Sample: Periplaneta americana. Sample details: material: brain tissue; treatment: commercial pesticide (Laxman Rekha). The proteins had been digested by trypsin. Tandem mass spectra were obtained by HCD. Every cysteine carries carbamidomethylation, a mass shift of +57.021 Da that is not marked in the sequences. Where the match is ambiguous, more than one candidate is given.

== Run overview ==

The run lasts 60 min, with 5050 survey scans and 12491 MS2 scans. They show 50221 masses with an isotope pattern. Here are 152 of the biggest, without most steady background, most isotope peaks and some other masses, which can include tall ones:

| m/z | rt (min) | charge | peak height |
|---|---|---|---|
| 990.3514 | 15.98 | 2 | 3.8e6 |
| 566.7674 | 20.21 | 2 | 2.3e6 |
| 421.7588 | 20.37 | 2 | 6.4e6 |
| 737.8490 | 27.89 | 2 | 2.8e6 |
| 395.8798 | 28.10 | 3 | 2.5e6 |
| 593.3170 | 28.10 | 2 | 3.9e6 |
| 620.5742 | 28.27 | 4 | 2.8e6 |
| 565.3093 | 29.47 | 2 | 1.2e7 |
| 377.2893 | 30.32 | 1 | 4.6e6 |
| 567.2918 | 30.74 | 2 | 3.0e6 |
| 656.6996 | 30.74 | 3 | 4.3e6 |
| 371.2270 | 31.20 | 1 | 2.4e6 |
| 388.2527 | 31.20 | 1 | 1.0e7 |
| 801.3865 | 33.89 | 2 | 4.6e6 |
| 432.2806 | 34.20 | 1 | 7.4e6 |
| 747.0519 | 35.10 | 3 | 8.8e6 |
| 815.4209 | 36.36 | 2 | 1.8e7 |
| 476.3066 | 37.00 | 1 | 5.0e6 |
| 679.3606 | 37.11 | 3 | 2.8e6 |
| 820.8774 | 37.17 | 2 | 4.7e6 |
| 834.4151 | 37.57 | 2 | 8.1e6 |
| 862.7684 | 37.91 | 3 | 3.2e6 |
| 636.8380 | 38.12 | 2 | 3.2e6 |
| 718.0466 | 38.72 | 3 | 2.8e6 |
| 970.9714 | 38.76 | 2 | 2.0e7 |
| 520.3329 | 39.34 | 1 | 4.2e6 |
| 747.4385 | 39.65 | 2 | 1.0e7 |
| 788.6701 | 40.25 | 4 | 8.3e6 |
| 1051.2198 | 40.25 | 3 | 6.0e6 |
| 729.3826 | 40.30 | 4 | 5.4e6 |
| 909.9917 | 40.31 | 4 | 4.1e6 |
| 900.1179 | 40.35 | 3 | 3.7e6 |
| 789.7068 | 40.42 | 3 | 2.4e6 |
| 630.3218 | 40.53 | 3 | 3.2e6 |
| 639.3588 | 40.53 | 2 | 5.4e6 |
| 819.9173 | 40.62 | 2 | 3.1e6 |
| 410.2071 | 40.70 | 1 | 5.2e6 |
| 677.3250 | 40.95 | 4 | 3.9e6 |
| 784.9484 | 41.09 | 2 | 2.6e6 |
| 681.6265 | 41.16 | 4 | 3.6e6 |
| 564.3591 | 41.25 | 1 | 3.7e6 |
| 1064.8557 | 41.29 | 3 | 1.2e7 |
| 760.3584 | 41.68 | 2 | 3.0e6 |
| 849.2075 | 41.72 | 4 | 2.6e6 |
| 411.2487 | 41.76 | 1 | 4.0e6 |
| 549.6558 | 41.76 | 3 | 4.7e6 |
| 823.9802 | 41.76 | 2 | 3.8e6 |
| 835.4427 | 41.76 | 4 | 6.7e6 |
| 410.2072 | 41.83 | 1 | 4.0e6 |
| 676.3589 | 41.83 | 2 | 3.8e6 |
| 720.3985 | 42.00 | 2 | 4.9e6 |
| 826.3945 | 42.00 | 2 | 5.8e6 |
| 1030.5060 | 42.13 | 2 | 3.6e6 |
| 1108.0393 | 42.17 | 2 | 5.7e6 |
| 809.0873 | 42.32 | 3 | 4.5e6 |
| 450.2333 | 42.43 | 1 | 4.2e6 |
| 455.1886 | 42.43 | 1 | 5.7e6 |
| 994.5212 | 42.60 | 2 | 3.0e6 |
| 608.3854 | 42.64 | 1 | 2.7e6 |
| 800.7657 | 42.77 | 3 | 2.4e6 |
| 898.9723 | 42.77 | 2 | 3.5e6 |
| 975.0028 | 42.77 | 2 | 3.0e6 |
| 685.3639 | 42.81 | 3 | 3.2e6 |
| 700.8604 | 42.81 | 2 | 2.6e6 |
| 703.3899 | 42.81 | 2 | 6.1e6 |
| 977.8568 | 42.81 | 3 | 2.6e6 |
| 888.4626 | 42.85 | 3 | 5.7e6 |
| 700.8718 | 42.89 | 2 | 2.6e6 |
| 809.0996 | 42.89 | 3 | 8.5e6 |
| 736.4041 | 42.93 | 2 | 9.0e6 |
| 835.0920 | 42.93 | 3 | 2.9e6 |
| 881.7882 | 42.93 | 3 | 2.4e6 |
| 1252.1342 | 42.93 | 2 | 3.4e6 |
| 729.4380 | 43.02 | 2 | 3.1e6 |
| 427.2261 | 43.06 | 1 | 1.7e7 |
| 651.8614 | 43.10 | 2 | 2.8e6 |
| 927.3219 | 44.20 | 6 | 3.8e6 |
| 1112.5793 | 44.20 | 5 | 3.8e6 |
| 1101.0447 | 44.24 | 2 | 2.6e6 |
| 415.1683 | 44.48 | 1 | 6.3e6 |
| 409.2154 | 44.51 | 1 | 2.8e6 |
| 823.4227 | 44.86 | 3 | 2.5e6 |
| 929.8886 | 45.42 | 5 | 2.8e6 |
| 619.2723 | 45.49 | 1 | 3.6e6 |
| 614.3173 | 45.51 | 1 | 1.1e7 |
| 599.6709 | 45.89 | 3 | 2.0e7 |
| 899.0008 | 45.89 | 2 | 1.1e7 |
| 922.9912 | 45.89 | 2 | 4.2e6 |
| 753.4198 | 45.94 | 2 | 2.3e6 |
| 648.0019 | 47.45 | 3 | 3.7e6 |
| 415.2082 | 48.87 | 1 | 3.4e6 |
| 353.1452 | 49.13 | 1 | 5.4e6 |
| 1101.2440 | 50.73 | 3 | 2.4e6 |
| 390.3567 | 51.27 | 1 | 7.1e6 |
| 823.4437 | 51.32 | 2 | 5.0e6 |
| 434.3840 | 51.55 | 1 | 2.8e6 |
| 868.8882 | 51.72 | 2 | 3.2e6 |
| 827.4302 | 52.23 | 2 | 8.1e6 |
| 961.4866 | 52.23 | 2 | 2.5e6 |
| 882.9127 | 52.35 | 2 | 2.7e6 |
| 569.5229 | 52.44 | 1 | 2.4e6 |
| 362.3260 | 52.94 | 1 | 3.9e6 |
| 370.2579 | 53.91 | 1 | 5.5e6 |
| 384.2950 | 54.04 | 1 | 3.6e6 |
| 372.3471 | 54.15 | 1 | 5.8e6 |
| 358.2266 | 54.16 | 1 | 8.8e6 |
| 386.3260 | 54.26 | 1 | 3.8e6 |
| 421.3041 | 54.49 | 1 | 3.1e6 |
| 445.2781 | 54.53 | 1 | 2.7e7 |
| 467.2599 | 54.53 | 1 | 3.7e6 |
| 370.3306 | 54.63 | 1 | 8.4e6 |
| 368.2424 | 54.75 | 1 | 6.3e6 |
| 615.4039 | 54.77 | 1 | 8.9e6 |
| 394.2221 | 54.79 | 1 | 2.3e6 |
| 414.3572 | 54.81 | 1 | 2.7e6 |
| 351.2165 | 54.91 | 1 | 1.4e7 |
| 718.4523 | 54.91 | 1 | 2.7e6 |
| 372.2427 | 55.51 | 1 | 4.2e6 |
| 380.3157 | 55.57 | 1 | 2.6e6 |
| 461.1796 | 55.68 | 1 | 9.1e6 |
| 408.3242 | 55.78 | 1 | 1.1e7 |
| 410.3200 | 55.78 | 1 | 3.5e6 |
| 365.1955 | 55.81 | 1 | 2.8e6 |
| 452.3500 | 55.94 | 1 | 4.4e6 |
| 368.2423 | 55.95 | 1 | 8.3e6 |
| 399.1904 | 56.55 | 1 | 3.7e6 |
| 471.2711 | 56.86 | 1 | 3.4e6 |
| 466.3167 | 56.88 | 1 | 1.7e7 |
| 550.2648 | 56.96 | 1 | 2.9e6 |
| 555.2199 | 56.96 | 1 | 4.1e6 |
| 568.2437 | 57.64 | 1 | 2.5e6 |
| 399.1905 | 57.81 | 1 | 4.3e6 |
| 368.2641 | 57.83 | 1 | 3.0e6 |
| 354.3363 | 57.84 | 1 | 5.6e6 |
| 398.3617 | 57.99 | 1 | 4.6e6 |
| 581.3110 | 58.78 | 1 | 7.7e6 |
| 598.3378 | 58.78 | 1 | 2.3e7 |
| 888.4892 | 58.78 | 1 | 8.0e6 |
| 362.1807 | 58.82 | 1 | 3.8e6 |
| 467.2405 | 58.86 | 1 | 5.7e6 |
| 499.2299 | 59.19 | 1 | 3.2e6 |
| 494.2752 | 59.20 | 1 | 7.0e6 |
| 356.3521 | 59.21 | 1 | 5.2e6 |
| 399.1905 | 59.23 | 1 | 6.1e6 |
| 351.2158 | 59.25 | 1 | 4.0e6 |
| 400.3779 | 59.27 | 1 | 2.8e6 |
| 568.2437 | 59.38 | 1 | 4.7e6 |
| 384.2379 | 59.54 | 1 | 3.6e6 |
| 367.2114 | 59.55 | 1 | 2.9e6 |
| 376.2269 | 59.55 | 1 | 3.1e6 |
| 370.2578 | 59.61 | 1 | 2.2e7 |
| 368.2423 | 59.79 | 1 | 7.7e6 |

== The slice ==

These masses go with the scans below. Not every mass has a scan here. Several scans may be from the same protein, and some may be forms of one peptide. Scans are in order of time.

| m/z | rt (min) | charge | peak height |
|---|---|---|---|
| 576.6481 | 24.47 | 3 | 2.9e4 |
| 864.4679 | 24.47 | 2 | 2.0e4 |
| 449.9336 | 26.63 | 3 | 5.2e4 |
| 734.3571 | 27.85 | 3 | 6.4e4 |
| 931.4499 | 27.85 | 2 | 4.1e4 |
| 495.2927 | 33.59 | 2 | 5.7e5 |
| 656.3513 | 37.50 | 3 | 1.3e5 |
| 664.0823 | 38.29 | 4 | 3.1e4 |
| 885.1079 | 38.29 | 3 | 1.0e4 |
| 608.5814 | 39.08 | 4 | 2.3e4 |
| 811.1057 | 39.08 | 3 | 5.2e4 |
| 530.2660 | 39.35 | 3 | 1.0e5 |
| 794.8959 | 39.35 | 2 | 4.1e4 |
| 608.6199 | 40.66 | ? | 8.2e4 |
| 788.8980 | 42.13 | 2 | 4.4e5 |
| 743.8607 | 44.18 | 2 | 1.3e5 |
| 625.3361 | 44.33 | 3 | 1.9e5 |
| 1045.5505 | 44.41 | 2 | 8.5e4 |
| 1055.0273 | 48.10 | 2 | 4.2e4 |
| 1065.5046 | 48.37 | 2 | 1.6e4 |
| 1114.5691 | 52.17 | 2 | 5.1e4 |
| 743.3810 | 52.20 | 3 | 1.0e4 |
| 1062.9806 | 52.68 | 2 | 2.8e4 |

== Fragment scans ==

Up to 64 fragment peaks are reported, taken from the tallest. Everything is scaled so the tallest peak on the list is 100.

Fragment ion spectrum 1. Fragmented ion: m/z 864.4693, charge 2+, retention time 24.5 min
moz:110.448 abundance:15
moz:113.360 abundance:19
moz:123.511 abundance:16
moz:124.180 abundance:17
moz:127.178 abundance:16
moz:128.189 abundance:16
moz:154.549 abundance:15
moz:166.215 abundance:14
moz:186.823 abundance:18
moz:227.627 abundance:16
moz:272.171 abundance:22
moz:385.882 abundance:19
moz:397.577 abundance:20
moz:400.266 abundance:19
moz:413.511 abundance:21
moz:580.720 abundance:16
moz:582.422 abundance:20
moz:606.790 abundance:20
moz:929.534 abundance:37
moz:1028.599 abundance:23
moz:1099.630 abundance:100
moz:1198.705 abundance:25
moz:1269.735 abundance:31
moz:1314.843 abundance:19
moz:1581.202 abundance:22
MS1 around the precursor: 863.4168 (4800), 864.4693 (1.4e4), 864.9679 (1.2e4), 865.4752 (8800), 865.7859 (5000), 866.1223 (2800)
Assignments: y2 at 272.171 | y3 at 400.266 | y8 at 929.534 | y9 at 1028.599 | y10 at 1099.630 | y11 at 1198.705 | y12 at 1269.735
Proposed sequence: NSAGEAVAVTDLTVKPR
Confidence: good
Other candidates: none close
From: Ig-like domain-containing protein (ANN_21792, A0ABQ8S705)

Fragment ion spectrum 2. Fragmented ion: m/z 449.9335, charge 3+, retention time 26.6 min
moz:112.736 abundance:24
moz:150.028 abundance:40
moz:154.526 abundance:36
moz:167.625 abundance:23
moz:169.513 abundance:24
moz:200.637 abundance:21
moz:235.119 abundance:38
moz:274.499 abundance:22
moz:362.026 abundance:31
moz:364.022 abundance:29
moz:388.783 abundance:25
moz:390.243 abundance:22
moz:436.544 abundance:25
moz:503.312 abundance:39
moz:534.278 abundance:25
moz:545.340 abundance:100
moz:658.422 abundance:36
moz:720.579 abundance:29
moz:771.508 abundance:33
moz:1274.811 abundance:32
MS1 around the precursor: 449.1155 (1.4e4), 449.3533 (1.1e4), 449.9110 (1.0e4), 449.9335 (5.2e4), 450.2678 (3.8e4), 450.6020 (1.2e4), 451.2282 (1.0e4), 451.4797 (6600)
Assignments: no assignments
Proposed sequence: unassigned

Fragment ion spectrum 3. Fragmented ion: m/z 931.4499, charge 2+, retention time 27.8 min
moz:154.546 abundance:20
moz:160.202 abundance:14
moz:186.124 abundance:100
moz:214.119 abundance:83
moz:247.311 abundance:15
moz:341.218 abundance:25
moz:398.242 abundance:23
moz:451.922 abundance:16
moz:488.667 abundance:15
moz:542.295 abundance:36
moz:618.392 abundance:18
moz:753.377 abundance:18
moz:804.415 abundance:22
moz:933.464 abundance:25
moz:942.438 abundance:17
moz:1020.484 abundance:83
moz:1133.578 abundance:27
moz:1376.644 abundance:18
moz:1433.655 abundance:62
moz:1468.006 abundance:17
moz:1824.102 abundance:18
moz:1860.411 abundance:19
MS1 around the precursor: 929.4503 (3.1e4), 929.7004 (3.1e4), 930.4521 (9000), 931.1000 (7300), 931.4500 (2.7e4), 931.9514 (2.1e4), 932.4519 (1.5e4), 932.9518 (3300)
Assignments: y3 at 341.218 | y4 at 398.242 | y6 at 542.295 | y8 at 804.415 | y9 at 933.464 | y10 at 1020.484 | y11 at 1133.578 | y13 at 1376.644 | b2 at 214.119 | a2 at 186.124
Proposed sequence: NVSQGENLSEYVGSGPPK
Confidence: firm
Other candidates: none close
From: Phosphatidylethanolamine-binding protein 1 (PEBP1, A0ABQ8TQP1)

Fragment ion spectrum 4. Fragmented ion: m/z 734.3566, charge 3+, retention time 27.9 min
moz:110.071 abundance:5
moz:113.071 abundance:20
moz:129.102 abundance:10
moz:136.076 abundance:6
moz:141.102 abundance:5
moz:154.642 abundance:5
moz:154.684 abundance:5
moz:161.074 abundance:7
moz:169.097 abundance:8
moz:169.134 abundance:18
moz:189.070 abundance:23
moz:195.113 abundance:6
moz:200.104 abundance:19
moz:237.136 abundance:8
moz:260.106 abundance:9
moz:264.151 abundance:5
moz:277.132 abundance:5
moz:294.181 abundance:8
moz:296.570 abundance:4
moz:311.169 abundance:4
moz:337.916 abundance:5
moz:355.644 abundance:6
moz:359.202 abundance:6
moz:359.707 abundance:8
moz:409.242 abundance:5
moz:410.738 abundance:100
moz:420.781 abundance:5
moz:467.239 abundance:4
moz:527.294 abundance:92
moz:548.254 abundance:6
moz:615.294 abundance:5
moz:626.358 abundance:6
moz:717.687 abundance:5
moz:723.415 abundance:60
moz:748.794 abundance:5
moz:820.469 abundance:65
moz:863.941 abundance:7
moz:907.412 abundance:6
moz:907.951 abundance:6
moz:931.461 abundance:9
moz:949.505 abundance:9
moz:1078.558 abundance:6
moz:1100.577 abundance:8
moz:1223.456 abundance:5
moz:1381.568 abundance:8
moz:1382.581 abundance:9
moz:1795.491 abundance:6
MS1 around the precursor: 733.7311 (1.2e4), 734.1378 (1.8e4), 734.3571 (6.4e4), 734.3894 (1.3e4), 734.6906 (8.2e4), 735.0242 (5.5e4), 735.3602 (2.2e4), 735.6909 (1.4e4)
Assignments: y3 at 359.202 | y5 at 527.294 | y5++ at 264.151 | y6 at 626.358 | y7 at 723.415 | y8 at 820.469 | y8++ at 410.738 | y9 at 949.505 | y10 at 1078.558 | y15++ at 863.941 | b2 at 189.070 | b3 at 260.106 | a2 at 161.074 | internal-PA-CO at 141.102 | internal-PA at 169.097 | internal-PP at 195.113 | internal-AQ at 200.104 | internal-PPV at 294.181 | Imm-Y at 136.076
Proposed sequence: GMAQSYEDKLEEPPVPASPR
Confidence: firm
Other candidates: none close
From: Ig-like domain-containing protein (ANN_21792, A0ABQ8S705)

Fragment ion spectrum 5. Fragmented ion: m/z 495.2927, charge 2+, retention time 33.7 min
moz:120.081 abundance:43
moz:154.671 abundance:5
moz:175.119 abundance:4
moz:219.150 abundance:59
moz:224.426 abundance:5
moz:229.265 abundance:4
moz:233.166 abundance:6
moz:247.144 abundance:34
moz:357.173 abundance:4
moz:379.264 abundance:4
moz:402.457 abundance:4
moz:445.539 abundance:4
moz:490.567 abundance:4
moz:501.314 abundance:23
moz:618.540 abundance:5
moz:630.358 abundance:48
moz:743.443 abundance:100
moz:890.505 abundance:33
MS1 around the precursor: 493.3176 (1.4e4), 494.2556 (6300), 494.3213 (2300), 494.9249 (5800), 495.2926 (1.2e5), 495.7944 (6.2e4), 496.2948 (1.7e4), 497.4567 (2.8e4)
Assignments: y1 at 175.119 | y5 at 630.358 | y6 at 743.443 | y7 at 890.505 | b2 at 247.144 | a2 at 219.150 | Imm-F at 120.081
Proposed sequence: VFIQLVDR
Confidence: fair
Other candidates: none close
From: Ionotropic glutamate receptor C-terminal domain-containing protein (ANN_25439, A0ABQ8S1J2), if the peptide is right

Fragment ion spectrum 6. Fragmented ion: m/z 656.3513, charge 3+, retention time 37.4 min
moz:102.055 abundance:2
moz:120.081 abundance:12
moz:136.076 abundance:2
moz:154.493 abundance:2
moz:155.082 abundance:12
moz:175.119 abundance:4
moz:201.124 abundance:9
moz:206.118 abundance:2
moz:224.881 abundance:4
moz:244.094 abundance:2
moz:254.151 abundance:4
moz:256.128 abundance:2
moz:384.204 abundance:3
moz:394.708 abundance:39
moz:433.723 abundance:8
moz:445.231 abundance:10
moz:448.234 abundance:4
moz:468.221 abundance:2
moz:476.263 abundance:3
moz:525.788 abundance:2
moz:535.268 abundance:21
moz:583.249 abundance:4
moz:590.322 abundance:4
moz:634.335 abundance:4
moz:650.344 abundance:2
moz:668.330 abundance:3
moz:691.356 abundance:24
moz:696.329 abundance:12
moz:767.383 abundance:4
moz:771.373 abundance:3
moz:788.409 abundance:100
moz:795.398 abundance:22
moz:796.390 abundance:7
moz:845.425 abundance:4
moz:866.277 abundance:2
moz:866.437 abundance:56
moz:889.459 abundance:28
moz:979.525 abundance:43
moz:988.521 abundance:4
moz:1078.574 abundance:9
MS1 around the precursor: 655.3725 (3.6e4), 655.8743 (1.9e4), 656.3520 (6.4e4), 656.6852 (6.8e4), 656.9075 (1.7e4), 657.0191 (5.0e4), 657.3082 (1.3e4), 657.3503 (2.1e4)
Assignments: y1 at 175.119 | y4 at 448.234 | y5 at 535.268 | y6 at 634.335 | y7 at 691.356 | y8 at 788.409 | y8++ at 394.708 | y9 at 889.459 | y9++ at 445.231 | y10 at 988.521 | b5 at 468.221 | b6 at 583.249 | b7 at 696.329 | b8 at 795.398 | b9 at 866.437 | b9++ at 433.723 | b10 at 979.525 | b12++ at 590.322 | p-H2O+++ at 650.344 | internal-PG at 155.082 | internal-VT at 201.124 | internal-PGV at 254.151 | internal-TPG at 256.128
Proposed sequence: AGTTHDLVALVTPGVSAAMR
Confidence: firm
Other candidates: none close
From: glycogenin glucosyltransferase (ANN_24339, A0ABQ8S327)

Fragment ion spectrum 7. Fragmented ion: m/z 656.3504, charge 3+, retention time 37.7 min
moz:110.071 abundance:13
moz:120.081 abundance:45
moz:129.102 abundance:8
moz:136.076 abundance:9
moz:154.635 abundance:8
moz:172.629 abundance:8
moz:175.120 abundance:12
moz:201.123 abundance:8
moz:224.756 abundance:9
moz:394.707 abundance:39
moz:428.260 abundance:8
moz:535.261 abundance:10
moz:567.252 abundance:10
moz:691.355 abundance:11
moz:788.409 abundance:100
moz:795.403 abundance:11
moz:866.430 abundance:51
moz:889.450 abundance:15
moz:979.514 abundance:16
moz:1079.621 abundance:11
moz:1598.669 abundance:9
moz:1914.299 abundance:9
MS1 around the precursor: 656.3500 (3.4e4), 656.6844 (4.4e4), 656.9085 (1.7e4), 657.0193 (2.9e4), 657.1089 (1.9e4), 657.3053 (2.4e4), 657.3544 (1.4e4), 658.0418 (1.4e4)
Same precursor as scan 6 and at about the same time. Recurring here: that scan's b9, b10, y1, y5, y7, y8, y8++ and y9.
Assignments: y1 at 175.120 | y5 at 535.261 | y7 at 691.355 | y8 at 788.409 | y8++ at 394.707 | y9 at 889.450 | b8 at 795.403 | b9 at 866.430 | b10 at 979.514 | internal-VT at 201.123 | Imm-H at 110.071
Proposed sequence: AGTTHDLVALVTPGVSAAMR
Confidence: good
Other candidates: none close
From: glycogenin glucosyltransferase (ANN_24339, A0ABQ8S327)

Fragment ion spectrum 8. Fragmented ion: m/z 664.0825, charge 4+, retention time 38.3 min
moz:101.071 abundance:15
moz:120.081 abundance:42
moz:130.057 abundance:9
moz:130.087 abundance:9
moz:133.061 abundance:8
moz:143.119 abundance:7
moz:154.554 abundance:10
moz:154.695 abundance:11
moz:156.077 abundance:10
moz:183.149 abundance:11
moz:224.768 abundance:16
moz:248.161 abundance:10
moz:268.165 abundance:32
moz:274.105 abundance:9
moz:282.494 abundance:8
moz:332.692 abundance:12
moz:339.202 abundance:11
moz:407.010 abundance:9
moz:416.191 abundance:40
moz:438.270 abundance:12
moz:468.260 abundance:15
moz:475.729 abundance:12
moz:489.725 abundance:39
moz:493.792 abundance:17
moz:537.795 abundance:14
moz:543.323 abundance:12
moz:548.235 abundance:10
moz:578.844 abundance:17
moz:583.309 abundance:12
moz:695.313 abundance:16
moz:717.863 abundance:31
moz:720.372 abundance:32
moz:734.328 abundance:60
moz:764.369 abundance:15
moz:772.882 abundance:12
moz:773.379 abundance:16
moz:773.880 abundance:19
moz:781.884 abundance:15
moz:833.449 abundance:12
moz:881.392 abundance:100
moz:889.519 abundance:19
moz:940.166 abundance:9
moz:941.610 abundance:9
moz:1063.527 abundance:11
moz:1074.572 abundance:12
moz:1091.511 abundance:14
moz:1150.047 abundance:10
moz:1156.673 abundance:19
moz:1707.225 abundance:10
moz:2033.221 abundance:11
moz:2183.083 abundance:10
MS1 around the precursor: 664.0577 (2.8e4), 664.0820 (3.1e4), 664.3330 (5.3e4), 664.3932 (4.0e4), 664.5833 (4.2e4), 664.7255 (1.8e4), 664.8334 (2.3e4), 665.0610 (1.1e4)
Assignments: y2 at 248.161 | y5 at 583.309 | y6 at 720.372 | y7 at 833.449 | y9++ at 537.795 | y13++ at 717.863 | y14++ at 781.884 | b5 at 734.328 | b6 at 881.392 | b7++ at 489.725 | b8 at 1091.511 | y1-NH3 at 130.087 | y14-H2O++ at 772.882 | y14-NH3++ at 773.379 | a8 at 1063.527 | internal-SAD at 274.105 | internal-PIQ at 339.202 | Imm-Q at 101.071 | Imm-F at 120.081 | y14-NH3++ iso1 at 773.880
Proposed sequence: WFREDFPIQSSADLQIHTFSTK
Confidence: good
Other candidates: none close
From: Ig-like domain-containing protein (ANN_21792, A0ABQ8S705)

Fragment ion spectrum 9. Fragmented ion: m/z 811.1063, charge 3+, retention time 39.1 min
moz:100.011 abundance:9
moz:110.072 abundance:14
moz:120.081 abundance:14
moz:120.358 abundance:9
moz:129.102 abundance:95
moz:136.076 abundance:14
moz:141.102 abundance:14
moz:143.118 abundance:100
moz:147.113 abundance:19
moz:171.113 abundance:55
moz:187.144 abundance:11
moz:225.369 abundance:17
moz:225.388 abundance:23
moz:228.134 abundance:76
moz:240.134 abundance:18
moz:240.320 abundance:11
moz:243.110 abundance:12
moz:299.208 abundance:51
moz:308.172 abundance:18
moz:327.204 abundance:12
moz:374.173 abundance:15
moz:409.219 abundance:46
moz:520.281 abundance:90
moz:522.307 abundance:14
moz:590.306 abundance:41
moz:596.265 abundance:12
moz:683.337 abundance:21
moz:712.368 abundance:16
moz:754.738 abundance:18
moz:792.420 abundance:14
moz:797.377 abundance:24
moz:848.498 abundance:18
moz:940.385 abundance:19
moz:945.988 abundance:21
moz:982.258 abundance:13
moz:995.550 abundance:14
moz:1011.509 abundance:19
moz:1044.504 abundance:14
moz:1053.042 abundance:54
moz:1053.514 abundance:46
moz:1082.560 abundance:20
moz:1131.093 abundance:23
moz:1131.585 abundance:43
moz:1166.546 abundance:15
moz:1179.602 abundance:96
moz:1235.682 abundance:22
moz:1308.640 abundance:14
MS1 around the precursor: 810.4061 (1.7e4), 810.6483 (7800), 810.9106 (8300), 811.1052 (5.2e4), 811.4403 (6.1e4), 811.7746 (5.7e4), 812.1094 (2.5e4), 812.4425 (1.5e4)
Assignments: y1 at 147.113 | y4 at 520.281 | y5 at 683.337 | y6 at 797.377 | y8 at 1011.509 | y9 at 1082.560 | y10 at 1179.602 | y10++ at 590.306 | y11 at 1308.640 | y13++ at 792.420 | y16++ at 945.988 | y18++ at 1053.042 | y20++ at 1131.093 | b2 at 171.113 | b3 at 228.134 | b4 at 327.204 | b9 at 848.498 | b10 at 995.550 | y1-H2O at 129.102 | b12-NH3 at 1235.682 | a2 at 143.118 | a4 at 299.208 | internal-LGH at 308.172 | internal-PFE at 374.173 | internal-TLGH at 409.219 | Imm-H at 110.072 | Imm-F at 120.081 | Imm-Y at 136.076
Proposed sequence: GLGVTLGHIFKEPATINYPFEK
Confidence: firm
Other candidates: none close
From: NADH dehydrogenase (Ubiquinone) 23 kDa subunit (ND23, A0ABQ8S9T6)

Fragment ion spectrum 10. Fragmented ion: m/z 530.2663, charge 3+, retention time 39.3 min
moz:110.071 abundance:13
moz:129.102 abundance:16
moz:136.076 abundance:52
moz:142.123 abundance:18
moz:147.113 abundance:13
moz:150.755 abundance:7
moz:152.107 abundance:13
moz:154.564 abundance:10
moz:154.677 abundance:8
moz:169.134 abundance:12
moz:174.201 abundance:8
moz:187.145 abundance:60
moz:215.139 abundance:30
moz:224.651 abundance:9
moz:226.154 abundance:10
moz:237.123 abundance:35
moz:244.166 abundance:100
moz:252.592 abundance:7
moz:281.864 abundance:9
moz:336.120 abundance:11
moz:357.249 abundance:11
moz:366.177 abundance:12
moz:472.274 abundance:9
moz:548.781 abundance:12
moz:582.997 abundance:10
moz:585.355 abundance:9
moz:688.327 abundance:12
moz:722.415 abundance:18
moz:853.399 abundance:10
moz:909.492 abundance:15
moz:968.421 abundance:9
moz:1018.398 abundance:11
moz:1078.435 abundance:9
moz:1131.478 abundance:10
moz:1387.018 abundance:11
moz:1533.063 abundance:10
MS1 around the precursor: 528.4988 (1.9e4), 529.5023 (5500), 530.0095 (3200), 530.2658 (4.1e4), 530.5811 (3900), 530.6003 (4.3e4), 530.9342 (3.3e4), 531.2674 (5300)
Assignments: y1 at 147.113 | y2 at 244.166 | y3 at 357.249 | y4 at 472.274 | y5 at 585.355 | y6 at 722.415 | y9++ at 548.781 | b2 at 215.139 | y1-H2O at 129.102 | y2-H2O at 226.154 | a2 at 187.145 | internal-YDG at 336.120 | internal-HLD at 366.177 | Imm-H at 110.071 | Imm-Y at 136.076
Proposed sequence: LTYDGMWHLDIPK
Confidence: firm
Other candidates: none close
From: Ig-like domain-containing protein (ANN_21792, A0ABQ8S705)

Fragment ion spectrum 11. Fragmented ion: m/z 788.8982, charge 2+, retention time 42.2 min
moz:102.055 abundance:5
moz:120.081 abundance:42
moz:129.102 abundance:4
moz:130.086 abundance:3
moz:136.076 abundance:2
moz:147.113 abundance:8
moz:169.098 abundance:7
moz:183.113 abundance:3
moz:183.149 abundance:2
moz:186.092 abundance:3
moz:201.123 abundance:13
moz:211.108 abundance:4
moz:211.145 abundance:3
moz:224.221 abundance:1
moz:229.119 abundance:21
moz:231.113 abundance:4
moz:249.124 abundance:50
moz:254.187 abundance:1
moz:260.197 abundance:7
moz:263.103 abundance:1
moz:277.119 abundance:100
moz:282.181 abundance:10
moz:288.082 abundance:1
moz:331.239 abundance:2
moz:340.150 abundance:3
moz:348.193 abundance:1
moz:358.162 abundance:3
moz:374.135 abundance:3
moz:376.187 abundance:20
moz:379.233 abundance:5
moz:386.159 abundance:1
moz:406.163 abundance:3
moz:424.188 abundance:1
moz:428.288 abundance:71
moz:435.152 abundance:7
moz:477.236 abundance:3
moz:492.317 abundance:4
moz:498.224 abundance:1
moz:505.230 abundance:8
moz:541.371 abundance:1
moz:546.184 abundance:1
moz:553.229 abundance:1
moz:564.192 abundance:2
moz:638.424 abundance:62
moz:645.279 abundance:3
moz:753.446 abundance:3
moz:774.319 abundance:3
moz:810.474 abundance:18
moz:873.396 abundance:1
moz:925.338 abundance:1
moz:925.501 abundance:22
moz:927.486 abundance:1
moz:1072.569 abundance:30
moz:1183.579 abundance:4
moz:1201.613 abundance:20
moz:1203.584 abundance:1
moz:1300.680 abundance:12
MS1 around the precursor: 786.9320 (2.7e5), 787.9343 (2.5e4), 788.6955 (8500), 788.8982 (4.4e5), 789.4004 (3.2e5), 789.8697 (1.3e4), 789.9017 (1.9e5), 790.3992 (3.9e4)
Assignments: y1 at 147.113 | y2 at 260.197 | y3 at 331.239 | y4 at 428.288 | y5 at 541.371 | y6 at 638.424 | y7 at 753.446 | y8 at 810.474 | y9 at 925.501 | y10 at 1072.569 | y11 at 1201.613 | y12 at 1300.680 | b2 at 277.119 | b3 at 376.187 | b4 at 505.230 | y1-H2O at 129.102 | y1-NH3 at 130.086 | a2 at 249.124 | a3 at 348.193 | a4 at 477.236 | internal-PA at 169.098 | internal-PL-CO at 183.149 | internal-EV-CO at 201.123 | internal-EV-H2O at 211.108 | internal-PL at 211.145 | internal-EV at 229.119 | internal-FD at 263.103 | internal-LPA at 282.181 | internal-DGD at 288.082 | internal-EVE-H2O at 340.150 | internal-EVE at 358.162 | internal-PLPA at 379.233 | internal-FDGD at 435.152 | internal-PLPAI at 492.317 | Imm-E at 102.055 | Imm-F at 120.081
Proposed sequence: FEVEFDGDPLPAIK
Confidence: firm
Other candidates: none close
From: Ig-like domain-containing protein (ANN_21792, A0ABQ8S705)

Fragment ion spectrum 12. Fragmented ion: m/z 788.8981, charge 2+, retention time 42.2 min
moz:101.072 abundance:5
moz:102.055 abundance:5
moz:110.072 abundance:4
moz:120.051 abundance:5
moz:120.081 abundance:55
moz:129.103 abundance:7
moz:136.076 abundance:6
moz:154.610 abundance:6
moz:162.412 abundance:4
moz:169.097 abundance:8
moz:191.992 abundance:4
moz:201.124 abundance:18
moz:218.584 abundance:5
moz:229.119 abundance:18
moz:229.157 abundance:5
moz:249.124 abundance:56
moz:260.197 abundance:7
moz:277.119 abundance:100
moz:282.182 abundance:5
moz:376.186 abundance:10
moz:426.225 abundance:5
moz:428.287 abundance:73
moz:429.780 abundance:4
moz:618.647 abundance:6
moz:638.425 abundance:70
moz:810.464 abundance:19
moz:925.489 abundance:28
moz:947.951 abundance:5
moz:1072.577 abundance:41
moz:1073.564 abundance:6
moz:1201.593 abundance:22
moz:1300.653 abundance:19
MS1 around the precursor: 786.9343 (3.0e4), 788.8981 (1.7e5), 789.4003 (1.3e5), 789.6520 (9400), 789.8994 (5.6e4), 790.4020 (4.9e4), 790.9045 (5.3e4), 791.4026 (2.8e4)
Same precursor as scan 11 and at about the same time. Shared peaks include scan 11's y2, y4, y6, y8, y9, y10, y11 and y12.
Assignments: y2 at 260.197 | y4 at 428.287 | y6 at 638.425 | y8 at 810.464 | y9 at 925.489 | y10 at 1072.577 | y11 at 1201.593 | y12 at 1300.653 | b2 at 277.119 | b3 at 376.186 | y1-H2O at 129.103 | a2 at 249.124 | internal-PA at 169.097 | internal-EV-CO at 201.124 | internal-EV at 229.119 | internal-LPA at 282.182 | Imm-E at 102.055 | Imm-F at 120.081
Proposed sequence: FEVEFDGDPLPAIK
Confidence: firm
Other candidates: none close
From: Ig-like domain-containing protein (ANN_21792, A0ABQ8S705)

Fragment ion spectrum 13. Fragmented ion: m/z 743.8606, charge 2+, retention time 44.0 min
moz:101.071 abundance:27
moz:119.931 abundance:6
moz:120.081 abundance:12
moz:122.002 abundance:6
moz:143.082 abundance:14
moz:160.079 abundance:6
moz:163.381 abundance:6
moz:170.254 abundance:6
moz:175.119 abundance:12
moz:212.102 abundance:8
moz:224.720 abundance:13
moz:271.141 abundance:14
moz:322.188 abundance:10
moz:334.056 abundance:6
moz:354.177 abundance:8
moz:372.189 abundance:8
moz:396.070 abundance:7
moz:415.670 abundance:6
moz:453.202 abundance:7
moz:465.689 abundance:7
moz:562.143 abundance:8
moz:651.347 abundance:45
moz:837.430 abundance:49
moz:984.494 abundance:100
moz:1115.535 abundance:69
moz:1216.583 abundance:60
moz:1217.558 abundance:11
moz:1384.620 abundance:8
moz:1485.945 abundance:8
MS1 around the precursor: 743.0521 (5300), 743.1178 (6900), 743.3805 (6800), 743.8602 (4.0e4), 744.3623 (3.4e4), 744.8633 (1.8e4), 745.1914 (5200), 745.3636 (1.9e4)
Assignments: y1 at 175.119 | y2 at 322.188 | y5 at 651.347 | y6 at 837.430 | y7 at 984.494 | y8 at 1115.535 | y9 at 1216.583 | b2 at 143.082 | b3 at 271.141 | b4 at 372.189 | b4-H2O at 354.177 | Imm-Q at 101.071 | Imm-F at 120.081
Proposed sequence: AAQTMFWSELFR
Confidence: firm
Other candidates: none close
From: NADH dehydrogenase (Ubiquinone) 23 kDa subunit (ND23, A0ABQ8S9T6)

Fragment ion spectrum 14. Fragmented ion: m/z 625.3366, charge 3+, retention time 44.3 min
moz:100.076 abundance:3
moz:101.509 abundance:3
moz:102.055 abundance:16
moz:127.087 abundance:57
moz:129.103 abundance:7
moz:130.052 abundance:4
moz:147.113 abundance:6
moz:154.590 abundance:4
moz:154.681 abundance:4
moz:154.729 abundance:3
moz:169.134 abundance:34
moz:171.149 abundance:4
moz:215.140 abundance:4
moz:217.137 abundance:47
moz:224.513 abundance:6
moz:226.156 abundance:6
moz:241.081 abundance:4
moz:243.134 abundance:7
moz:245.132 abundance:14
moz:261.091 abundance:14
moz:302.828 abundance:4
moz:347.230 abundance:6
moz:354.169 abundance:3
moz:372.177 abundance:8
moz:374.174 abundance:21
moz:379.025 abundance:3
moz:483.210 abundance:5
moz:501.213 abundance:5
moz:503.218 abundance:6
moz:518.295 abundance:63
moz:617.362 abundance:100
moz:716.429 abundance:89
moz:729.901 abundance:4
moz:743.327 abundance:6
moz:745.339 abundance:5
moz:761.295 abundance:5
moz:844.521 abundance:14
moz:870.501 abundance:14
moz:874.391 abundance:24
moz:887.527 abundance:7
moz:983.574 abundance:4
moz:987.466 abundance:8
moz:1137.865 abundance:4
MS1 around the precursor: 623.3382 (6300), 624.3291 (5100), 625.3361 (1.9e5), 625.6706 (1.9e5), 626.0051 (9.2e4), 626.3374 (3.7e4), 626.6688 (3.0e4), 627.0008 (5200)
Assignments: no assignments
Proposed sequence: none found

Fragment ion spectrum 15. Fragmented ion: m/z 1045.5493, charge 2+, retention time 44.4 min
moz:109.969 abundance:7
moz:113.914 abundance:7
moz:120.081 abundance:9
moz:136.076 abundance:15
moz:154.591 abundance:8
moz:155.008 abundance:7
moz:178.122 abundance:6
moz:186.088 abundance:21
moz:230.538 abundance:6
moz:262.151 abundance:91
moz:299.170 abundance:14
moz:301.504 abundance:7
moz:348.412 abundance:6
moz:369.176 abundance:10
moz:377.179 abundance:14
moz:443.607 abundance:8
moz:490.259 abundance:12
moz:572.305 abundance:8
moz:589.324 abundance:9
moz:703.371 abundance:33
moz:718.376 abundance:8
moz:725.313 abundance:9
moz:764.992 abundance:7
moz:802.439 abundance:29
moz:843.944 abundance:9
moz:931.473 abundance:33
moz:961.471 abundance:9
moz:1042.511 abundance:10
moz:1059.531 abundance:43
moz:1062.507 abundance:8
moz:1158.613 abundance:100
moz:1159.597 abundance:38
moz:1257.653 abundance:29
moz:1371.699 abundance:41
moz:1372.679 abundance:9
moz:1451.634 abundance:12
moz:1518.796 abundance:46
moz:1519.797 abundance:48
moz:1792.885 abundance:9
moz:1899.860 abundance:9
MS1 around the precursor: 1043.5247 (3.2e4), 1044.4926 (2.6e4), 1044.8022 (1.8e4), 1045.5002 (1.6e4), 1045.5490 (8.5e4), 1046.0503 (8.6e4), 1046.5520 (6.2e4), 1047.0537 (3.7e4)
Assignments: y2 at 262.151 | y3 at 377.179 | y4 at 490.259 | y5 at 589.324 | y6 at 703.371 | y7 at 802.439 | y8 at 931.473 | y9 at 1059.531 | y10 at 1158.613 | y12 at 1371.699 | y13 at 1518.796 | b2 at 186.088 | b3 at 299.170 | b6 at 572.305 | b11 at 1159.597 | y9-NH3 at 1042.511 | y15-H2O++ at 843.944 | b4-NH3 at 369.176 | Imm-F at 120.081 | y13 iso1 at 1519.797
Proposed sequence: GQLSSVFNVVQEVNVLDSR
Confidence: firm
Other candidates: none close
From: glycogenin glucosyltransferase (ANN_24339, A0ABQ8S327)

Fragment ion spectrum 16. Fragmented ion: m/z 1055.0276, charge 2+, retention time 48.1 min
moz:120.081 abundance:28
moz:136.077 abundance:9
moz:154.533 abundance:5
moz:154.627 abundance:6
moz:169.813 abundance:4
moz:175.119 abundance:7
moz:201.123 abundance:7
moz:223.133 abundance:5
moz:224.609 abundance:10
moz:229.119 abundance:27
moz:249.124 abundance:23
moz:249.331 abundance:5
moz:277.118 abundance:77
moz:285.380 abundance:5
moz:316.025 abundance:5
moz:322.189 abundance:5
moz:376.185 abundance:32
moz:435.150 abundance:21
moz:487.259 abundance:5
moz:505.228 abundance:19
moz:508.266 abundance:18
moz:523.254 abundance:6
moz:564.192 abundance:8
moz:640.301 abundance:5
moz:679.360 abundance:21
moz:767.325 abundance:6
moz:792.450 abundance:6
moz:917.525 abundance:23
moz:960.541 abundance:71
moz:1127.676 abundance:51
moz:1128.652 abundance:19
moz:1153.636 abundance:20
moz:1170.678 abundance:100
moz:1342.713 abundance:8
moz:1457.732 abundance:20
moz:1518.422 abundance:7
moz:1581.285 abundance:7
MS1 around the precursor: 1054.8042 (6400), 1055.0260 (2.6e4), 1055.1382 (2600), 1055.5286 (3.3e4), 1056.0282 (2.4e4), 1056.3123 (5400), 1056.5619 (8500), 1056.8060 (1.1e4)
Compared with scan 11, the neutral mass is about 532.26 Da heavier. The peaks in common include scan 11's b2, b3 and b4. Moved by the same mass: scan 11's y2 to 792.450 (y5 here), y4 to 960.541 (y7 here), y6 to 1170.678 (y9 here).
Assignments: y1 at 175.119 | y2 at 322.189 | y3 at 508.266 | y5 at 792.450 | y7 at 960.541 | y9 at 1170.678 | b2 at 277.118 | b3 at 376.185 | b4 at 505.228 | b6 at 767.325 | a2 at 249.124 | internal-EV-CO at 201.123 | internal-EV at 229.119 | internal-FDGD at 435.150 | Imm-F at 120.081
Proposed sequence: FEVEFDGDPLPAIK(+43.01)WFR
Confidence: good
Other candidates: none close
From: Ig-like domain-containing protein (ANN_21792, A0ABQ8S705)

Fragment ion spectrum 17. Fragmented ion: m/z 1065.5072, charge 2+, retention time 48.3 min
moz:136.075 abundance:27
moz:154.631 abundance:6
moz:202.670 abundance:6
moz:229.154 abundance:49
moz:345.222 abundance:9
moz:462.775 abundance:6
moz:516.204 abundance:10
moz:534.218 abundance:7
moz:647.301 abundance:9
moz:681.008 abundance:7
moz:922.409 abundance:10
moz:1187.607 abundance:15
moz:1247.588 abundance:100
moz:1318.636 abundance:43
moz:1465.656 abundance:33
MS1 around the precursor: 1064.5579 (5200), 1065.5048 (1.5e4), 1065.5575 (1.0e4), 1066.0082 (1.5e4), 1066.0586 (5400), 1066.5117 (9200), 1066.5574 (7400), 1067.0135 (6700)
Assignments: y3 at 345.222 | y8 at 922.409 | y11 at 1247.588 | y12 at 1318.636 | b5-H2O at 534.218 | b6-H2O at 647.301 | Imm-Y at 136.075
Proposed sequence: EGTYTLFAPLDEAFDDLGR
Confidence: tentative
Other candidates: none close
From: FAS1 domain-containing protein (ANN_13561, A0ABQ8TJR2), if the peptide is right

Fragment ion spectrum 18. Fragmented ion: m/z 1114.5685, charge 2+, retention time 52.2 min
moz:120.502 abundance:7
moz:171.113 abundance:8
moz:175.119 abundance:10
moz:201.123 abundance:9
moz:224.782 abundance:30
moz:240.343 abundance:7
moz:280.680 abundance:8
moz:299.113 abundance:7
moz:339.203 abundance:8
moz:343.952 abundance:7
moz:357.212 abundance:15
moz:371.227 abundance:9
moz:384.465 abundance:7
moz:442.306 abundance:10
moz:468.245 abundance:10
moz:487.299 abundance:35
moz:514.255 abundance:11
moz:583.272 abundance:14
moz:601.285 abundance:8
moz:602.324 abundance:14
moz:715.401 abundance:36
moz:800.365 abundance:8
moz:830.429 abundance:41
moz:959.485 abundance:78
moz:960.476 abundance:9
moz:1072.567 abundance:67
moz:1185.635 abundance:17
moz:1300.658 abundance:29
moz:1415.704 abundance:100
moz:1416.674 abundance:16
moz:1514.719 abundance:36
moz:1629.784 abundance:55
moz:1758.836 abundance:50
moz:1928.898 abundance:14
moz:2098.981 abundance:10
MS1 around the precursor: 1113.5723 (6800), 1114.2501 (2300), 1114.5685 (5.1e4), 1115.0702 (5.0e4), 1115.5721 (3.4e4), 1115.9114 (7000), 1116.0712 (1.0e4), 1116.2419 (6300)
Assignments: y1 at 175.119 | y4 at 487.299 | y5 at 602.324 | y6 at 715.401 | y7 at 830.429 | y8 at 959.485 | y9 at 1072.567 | y10 at 1185.635 | y11 at 1300.658 | y12 at 1415.704 | y14 at 1629.784 | y15 at 1758.836 | b2 at 201.123 | b4 at 357.212 | b4-H2O at 339.203 | internal-GL at 171.113
Proposed sequence: LSVGLEDVDDLIEDLDQALR
Confidence: firm
Other candidates: none close
From: cystathionine gamma-lyase (ANN_09023, A0ABQ8TML9)

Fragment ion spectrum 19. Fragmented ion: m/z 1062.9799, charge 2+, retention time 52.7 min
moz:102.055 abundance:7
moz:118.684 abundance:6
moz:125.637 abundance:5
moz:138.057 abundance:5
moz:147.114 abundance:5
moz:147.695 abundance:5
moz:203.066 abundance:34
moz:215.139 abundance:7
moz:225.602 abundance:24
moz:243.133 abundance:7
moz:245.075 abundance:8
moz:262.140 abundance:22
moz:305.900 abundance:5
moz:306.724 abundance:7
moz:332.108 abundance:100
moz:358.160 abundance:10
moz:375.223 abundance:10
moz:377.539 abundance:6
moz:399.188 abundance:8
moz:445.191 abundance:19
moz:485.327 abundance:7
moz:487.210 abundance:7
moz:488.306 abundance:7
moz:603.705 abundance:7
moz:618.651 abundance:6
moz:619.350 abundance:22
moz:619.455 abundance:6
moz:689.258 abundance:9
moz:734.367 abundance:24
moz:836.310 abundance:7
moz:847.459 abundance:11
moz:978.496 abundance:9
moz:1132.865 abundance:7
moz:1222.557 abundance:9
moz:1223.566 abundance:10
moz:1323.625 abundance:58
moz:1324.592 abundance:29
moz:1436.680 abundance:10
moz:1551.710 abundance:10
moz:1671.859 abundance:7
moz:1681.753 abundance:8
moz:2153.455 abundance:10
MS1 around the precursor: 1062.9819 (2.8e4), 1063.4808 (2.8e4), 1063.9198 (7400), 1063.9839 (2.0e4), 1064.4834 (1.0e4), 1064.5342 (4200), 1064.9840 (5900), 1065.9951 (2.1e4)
Assignments: y1 at 147.114 | y2 at 262.140 | y3 at 375.223 | y4 at 488.306 | y5 at 619.350 | y6 at 734.367 | y7 at 847.459 | y8 at 978.496 | y10 at 1222.557 | y11 at 1323.625 | y12 at 1436.680 | y13 at 1551.710 | b2 at 203.066 | b3 at 332.108 | b4 at 445.191 | b6 at 689.258 | internal-IT at 215.139 | internal-EI at 243.133 | internal-DE at 245.075 | internal-DEI at 358.160 | Imm-E at 102.055 | y10 iso1 at 1223.566
Proposed sequence: SDEIEDITDEMLDMLIDK
Confidence: firm
Other candidates: none close
From: Thioredoxin domain-containing protein (ANN_17017, A0ABQ8SRR0)

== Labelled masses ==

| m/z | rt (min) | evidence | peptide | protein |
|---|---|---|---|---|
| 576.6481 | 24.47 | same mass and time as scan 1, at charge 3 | NSAGEAVAVTDLTVKPR | Ig-like domain-containing protein (A0ABQ8S705) |
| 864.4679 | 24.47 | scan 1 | NSAGEAVAVTDLTVKPR | Ig-like domain-containing protein (A0ABQ8S705) |
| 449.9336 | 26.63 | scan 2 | unlabelled | - |
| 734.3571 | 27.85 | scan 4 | GMAQSYEDKLEEPPVPASPR | Ig-like domain-containing protein (A0ABQ8S705) |
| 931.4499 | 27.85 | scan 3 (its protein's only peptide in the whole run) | NVSQGENLSEYVGSGPPK | PEBP1 (rests on one peptide) |
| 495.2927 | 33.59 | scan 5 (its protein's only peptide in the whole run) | VFIQLVDR (uncertain) | Ionotropic glutamate receptor C-terminal domain-containing protein (A0ABQ8S1J2), if the peptide is right (rests on one peptide) |
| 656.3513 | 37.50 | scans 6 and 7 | AGTTHDLVALVTPGVSAAMR | glycogenin glucosyltransferase (A0ABQ8S327) |
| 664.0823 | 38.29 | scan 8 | WFREDFPIQSSADLQIHTFSTK | Ig-like domain-containing protein (A0ABQ8S705) |
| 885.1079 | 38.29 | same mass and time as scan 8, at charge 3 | WFREDFPIQSSADLQIHTFSTK | Ig-like domain-containing protein (A0ABQ8S705) |
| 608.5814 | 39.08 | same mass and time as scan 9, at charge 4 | GLGVTLGHIFKEPATINYPFEK | ND23 |
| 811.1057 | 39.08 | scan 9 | GLGVTLGHIFKEPATINYPFEK | ND23 |
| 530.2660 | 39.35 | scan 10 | LTYDGMWHLDIPK | Ig-like domain-containing protein (A0ABQ8S705) |
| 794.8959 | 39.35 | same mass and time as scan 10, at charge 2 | LTYDGMWHLDIPK | Ig-like domain-containing protein (A0ABQ8S705) |
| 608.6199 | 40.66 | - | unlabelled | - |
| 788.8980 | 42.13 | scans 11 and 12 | FEVEFDGDPLPAIK | Ig-like domain-containing protein (A0ABQ8S705) |
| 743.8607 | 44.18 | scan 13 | AAQTMFWSELFR | ND23 |
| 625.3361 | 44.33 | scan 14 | unlabelled | - |
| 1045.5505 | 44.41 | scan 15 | GQLSSVFNVVQEVNVLDSR | glycogenin glucosyltransferase (A0ABQ8S327) |
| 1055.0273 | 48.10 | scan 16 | FEVEFDGDPLPAIK(+43.01)WFR | Ig-like domain-containing protein (A0ABQ8S705) |
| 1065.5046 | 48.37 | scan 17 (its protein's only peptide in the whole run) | EGTYTLFAPLDEAFDDLGR (uncertain) | FAS1 domain-containing protein (A0ABQ8TJR2), if the peptide is right (rests on one peptide) |
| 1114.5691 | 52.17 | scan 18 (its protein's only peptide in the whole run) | LSVGLEDVDDLIEDLDQALR | cystathionine gamma-lyase (A0ABQ8TML9) (rests on one peptide) |
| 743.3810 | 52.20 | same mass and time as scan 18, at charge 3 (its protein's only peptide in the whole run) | LSVGLEDVDDLIEDLDQALR | cystathionine gamma-lyase (A0ABQ8TML9) (rests on one peptide) |
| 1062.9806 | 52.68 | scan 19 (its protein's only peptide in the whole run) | SDEIEDITDEMLDMLIDK | Thioredoxin domain-containing protein (A0ABQ8SRR0) (rests on one peptide) |

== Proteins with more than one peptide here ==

- Scans 1, 4, 8, 10, 11, 12 and 16: 6 peptides of Ig-like domain-containing protein (ANN_21792, A0ABQ8S705). These scans cover residues 4021-4033, 4048-4064, 4181-4200 and 4318-4353 of its 4577 residues.
- Scans 6, 7 and 15: 2 peptides of glycogenin glucosyltransferase (ANN_24339, A0ABQ8S327). These scans cover residues 36-55 and 72-90 of its 330 residues.
- Scans 9 and 13: 2 peptides of NADH dehydrogenase (Ubiquinone) 23 kDa subunit (ND23, A0ABQ8S9T6). These scans cover residues 52-85 of its 207 residues.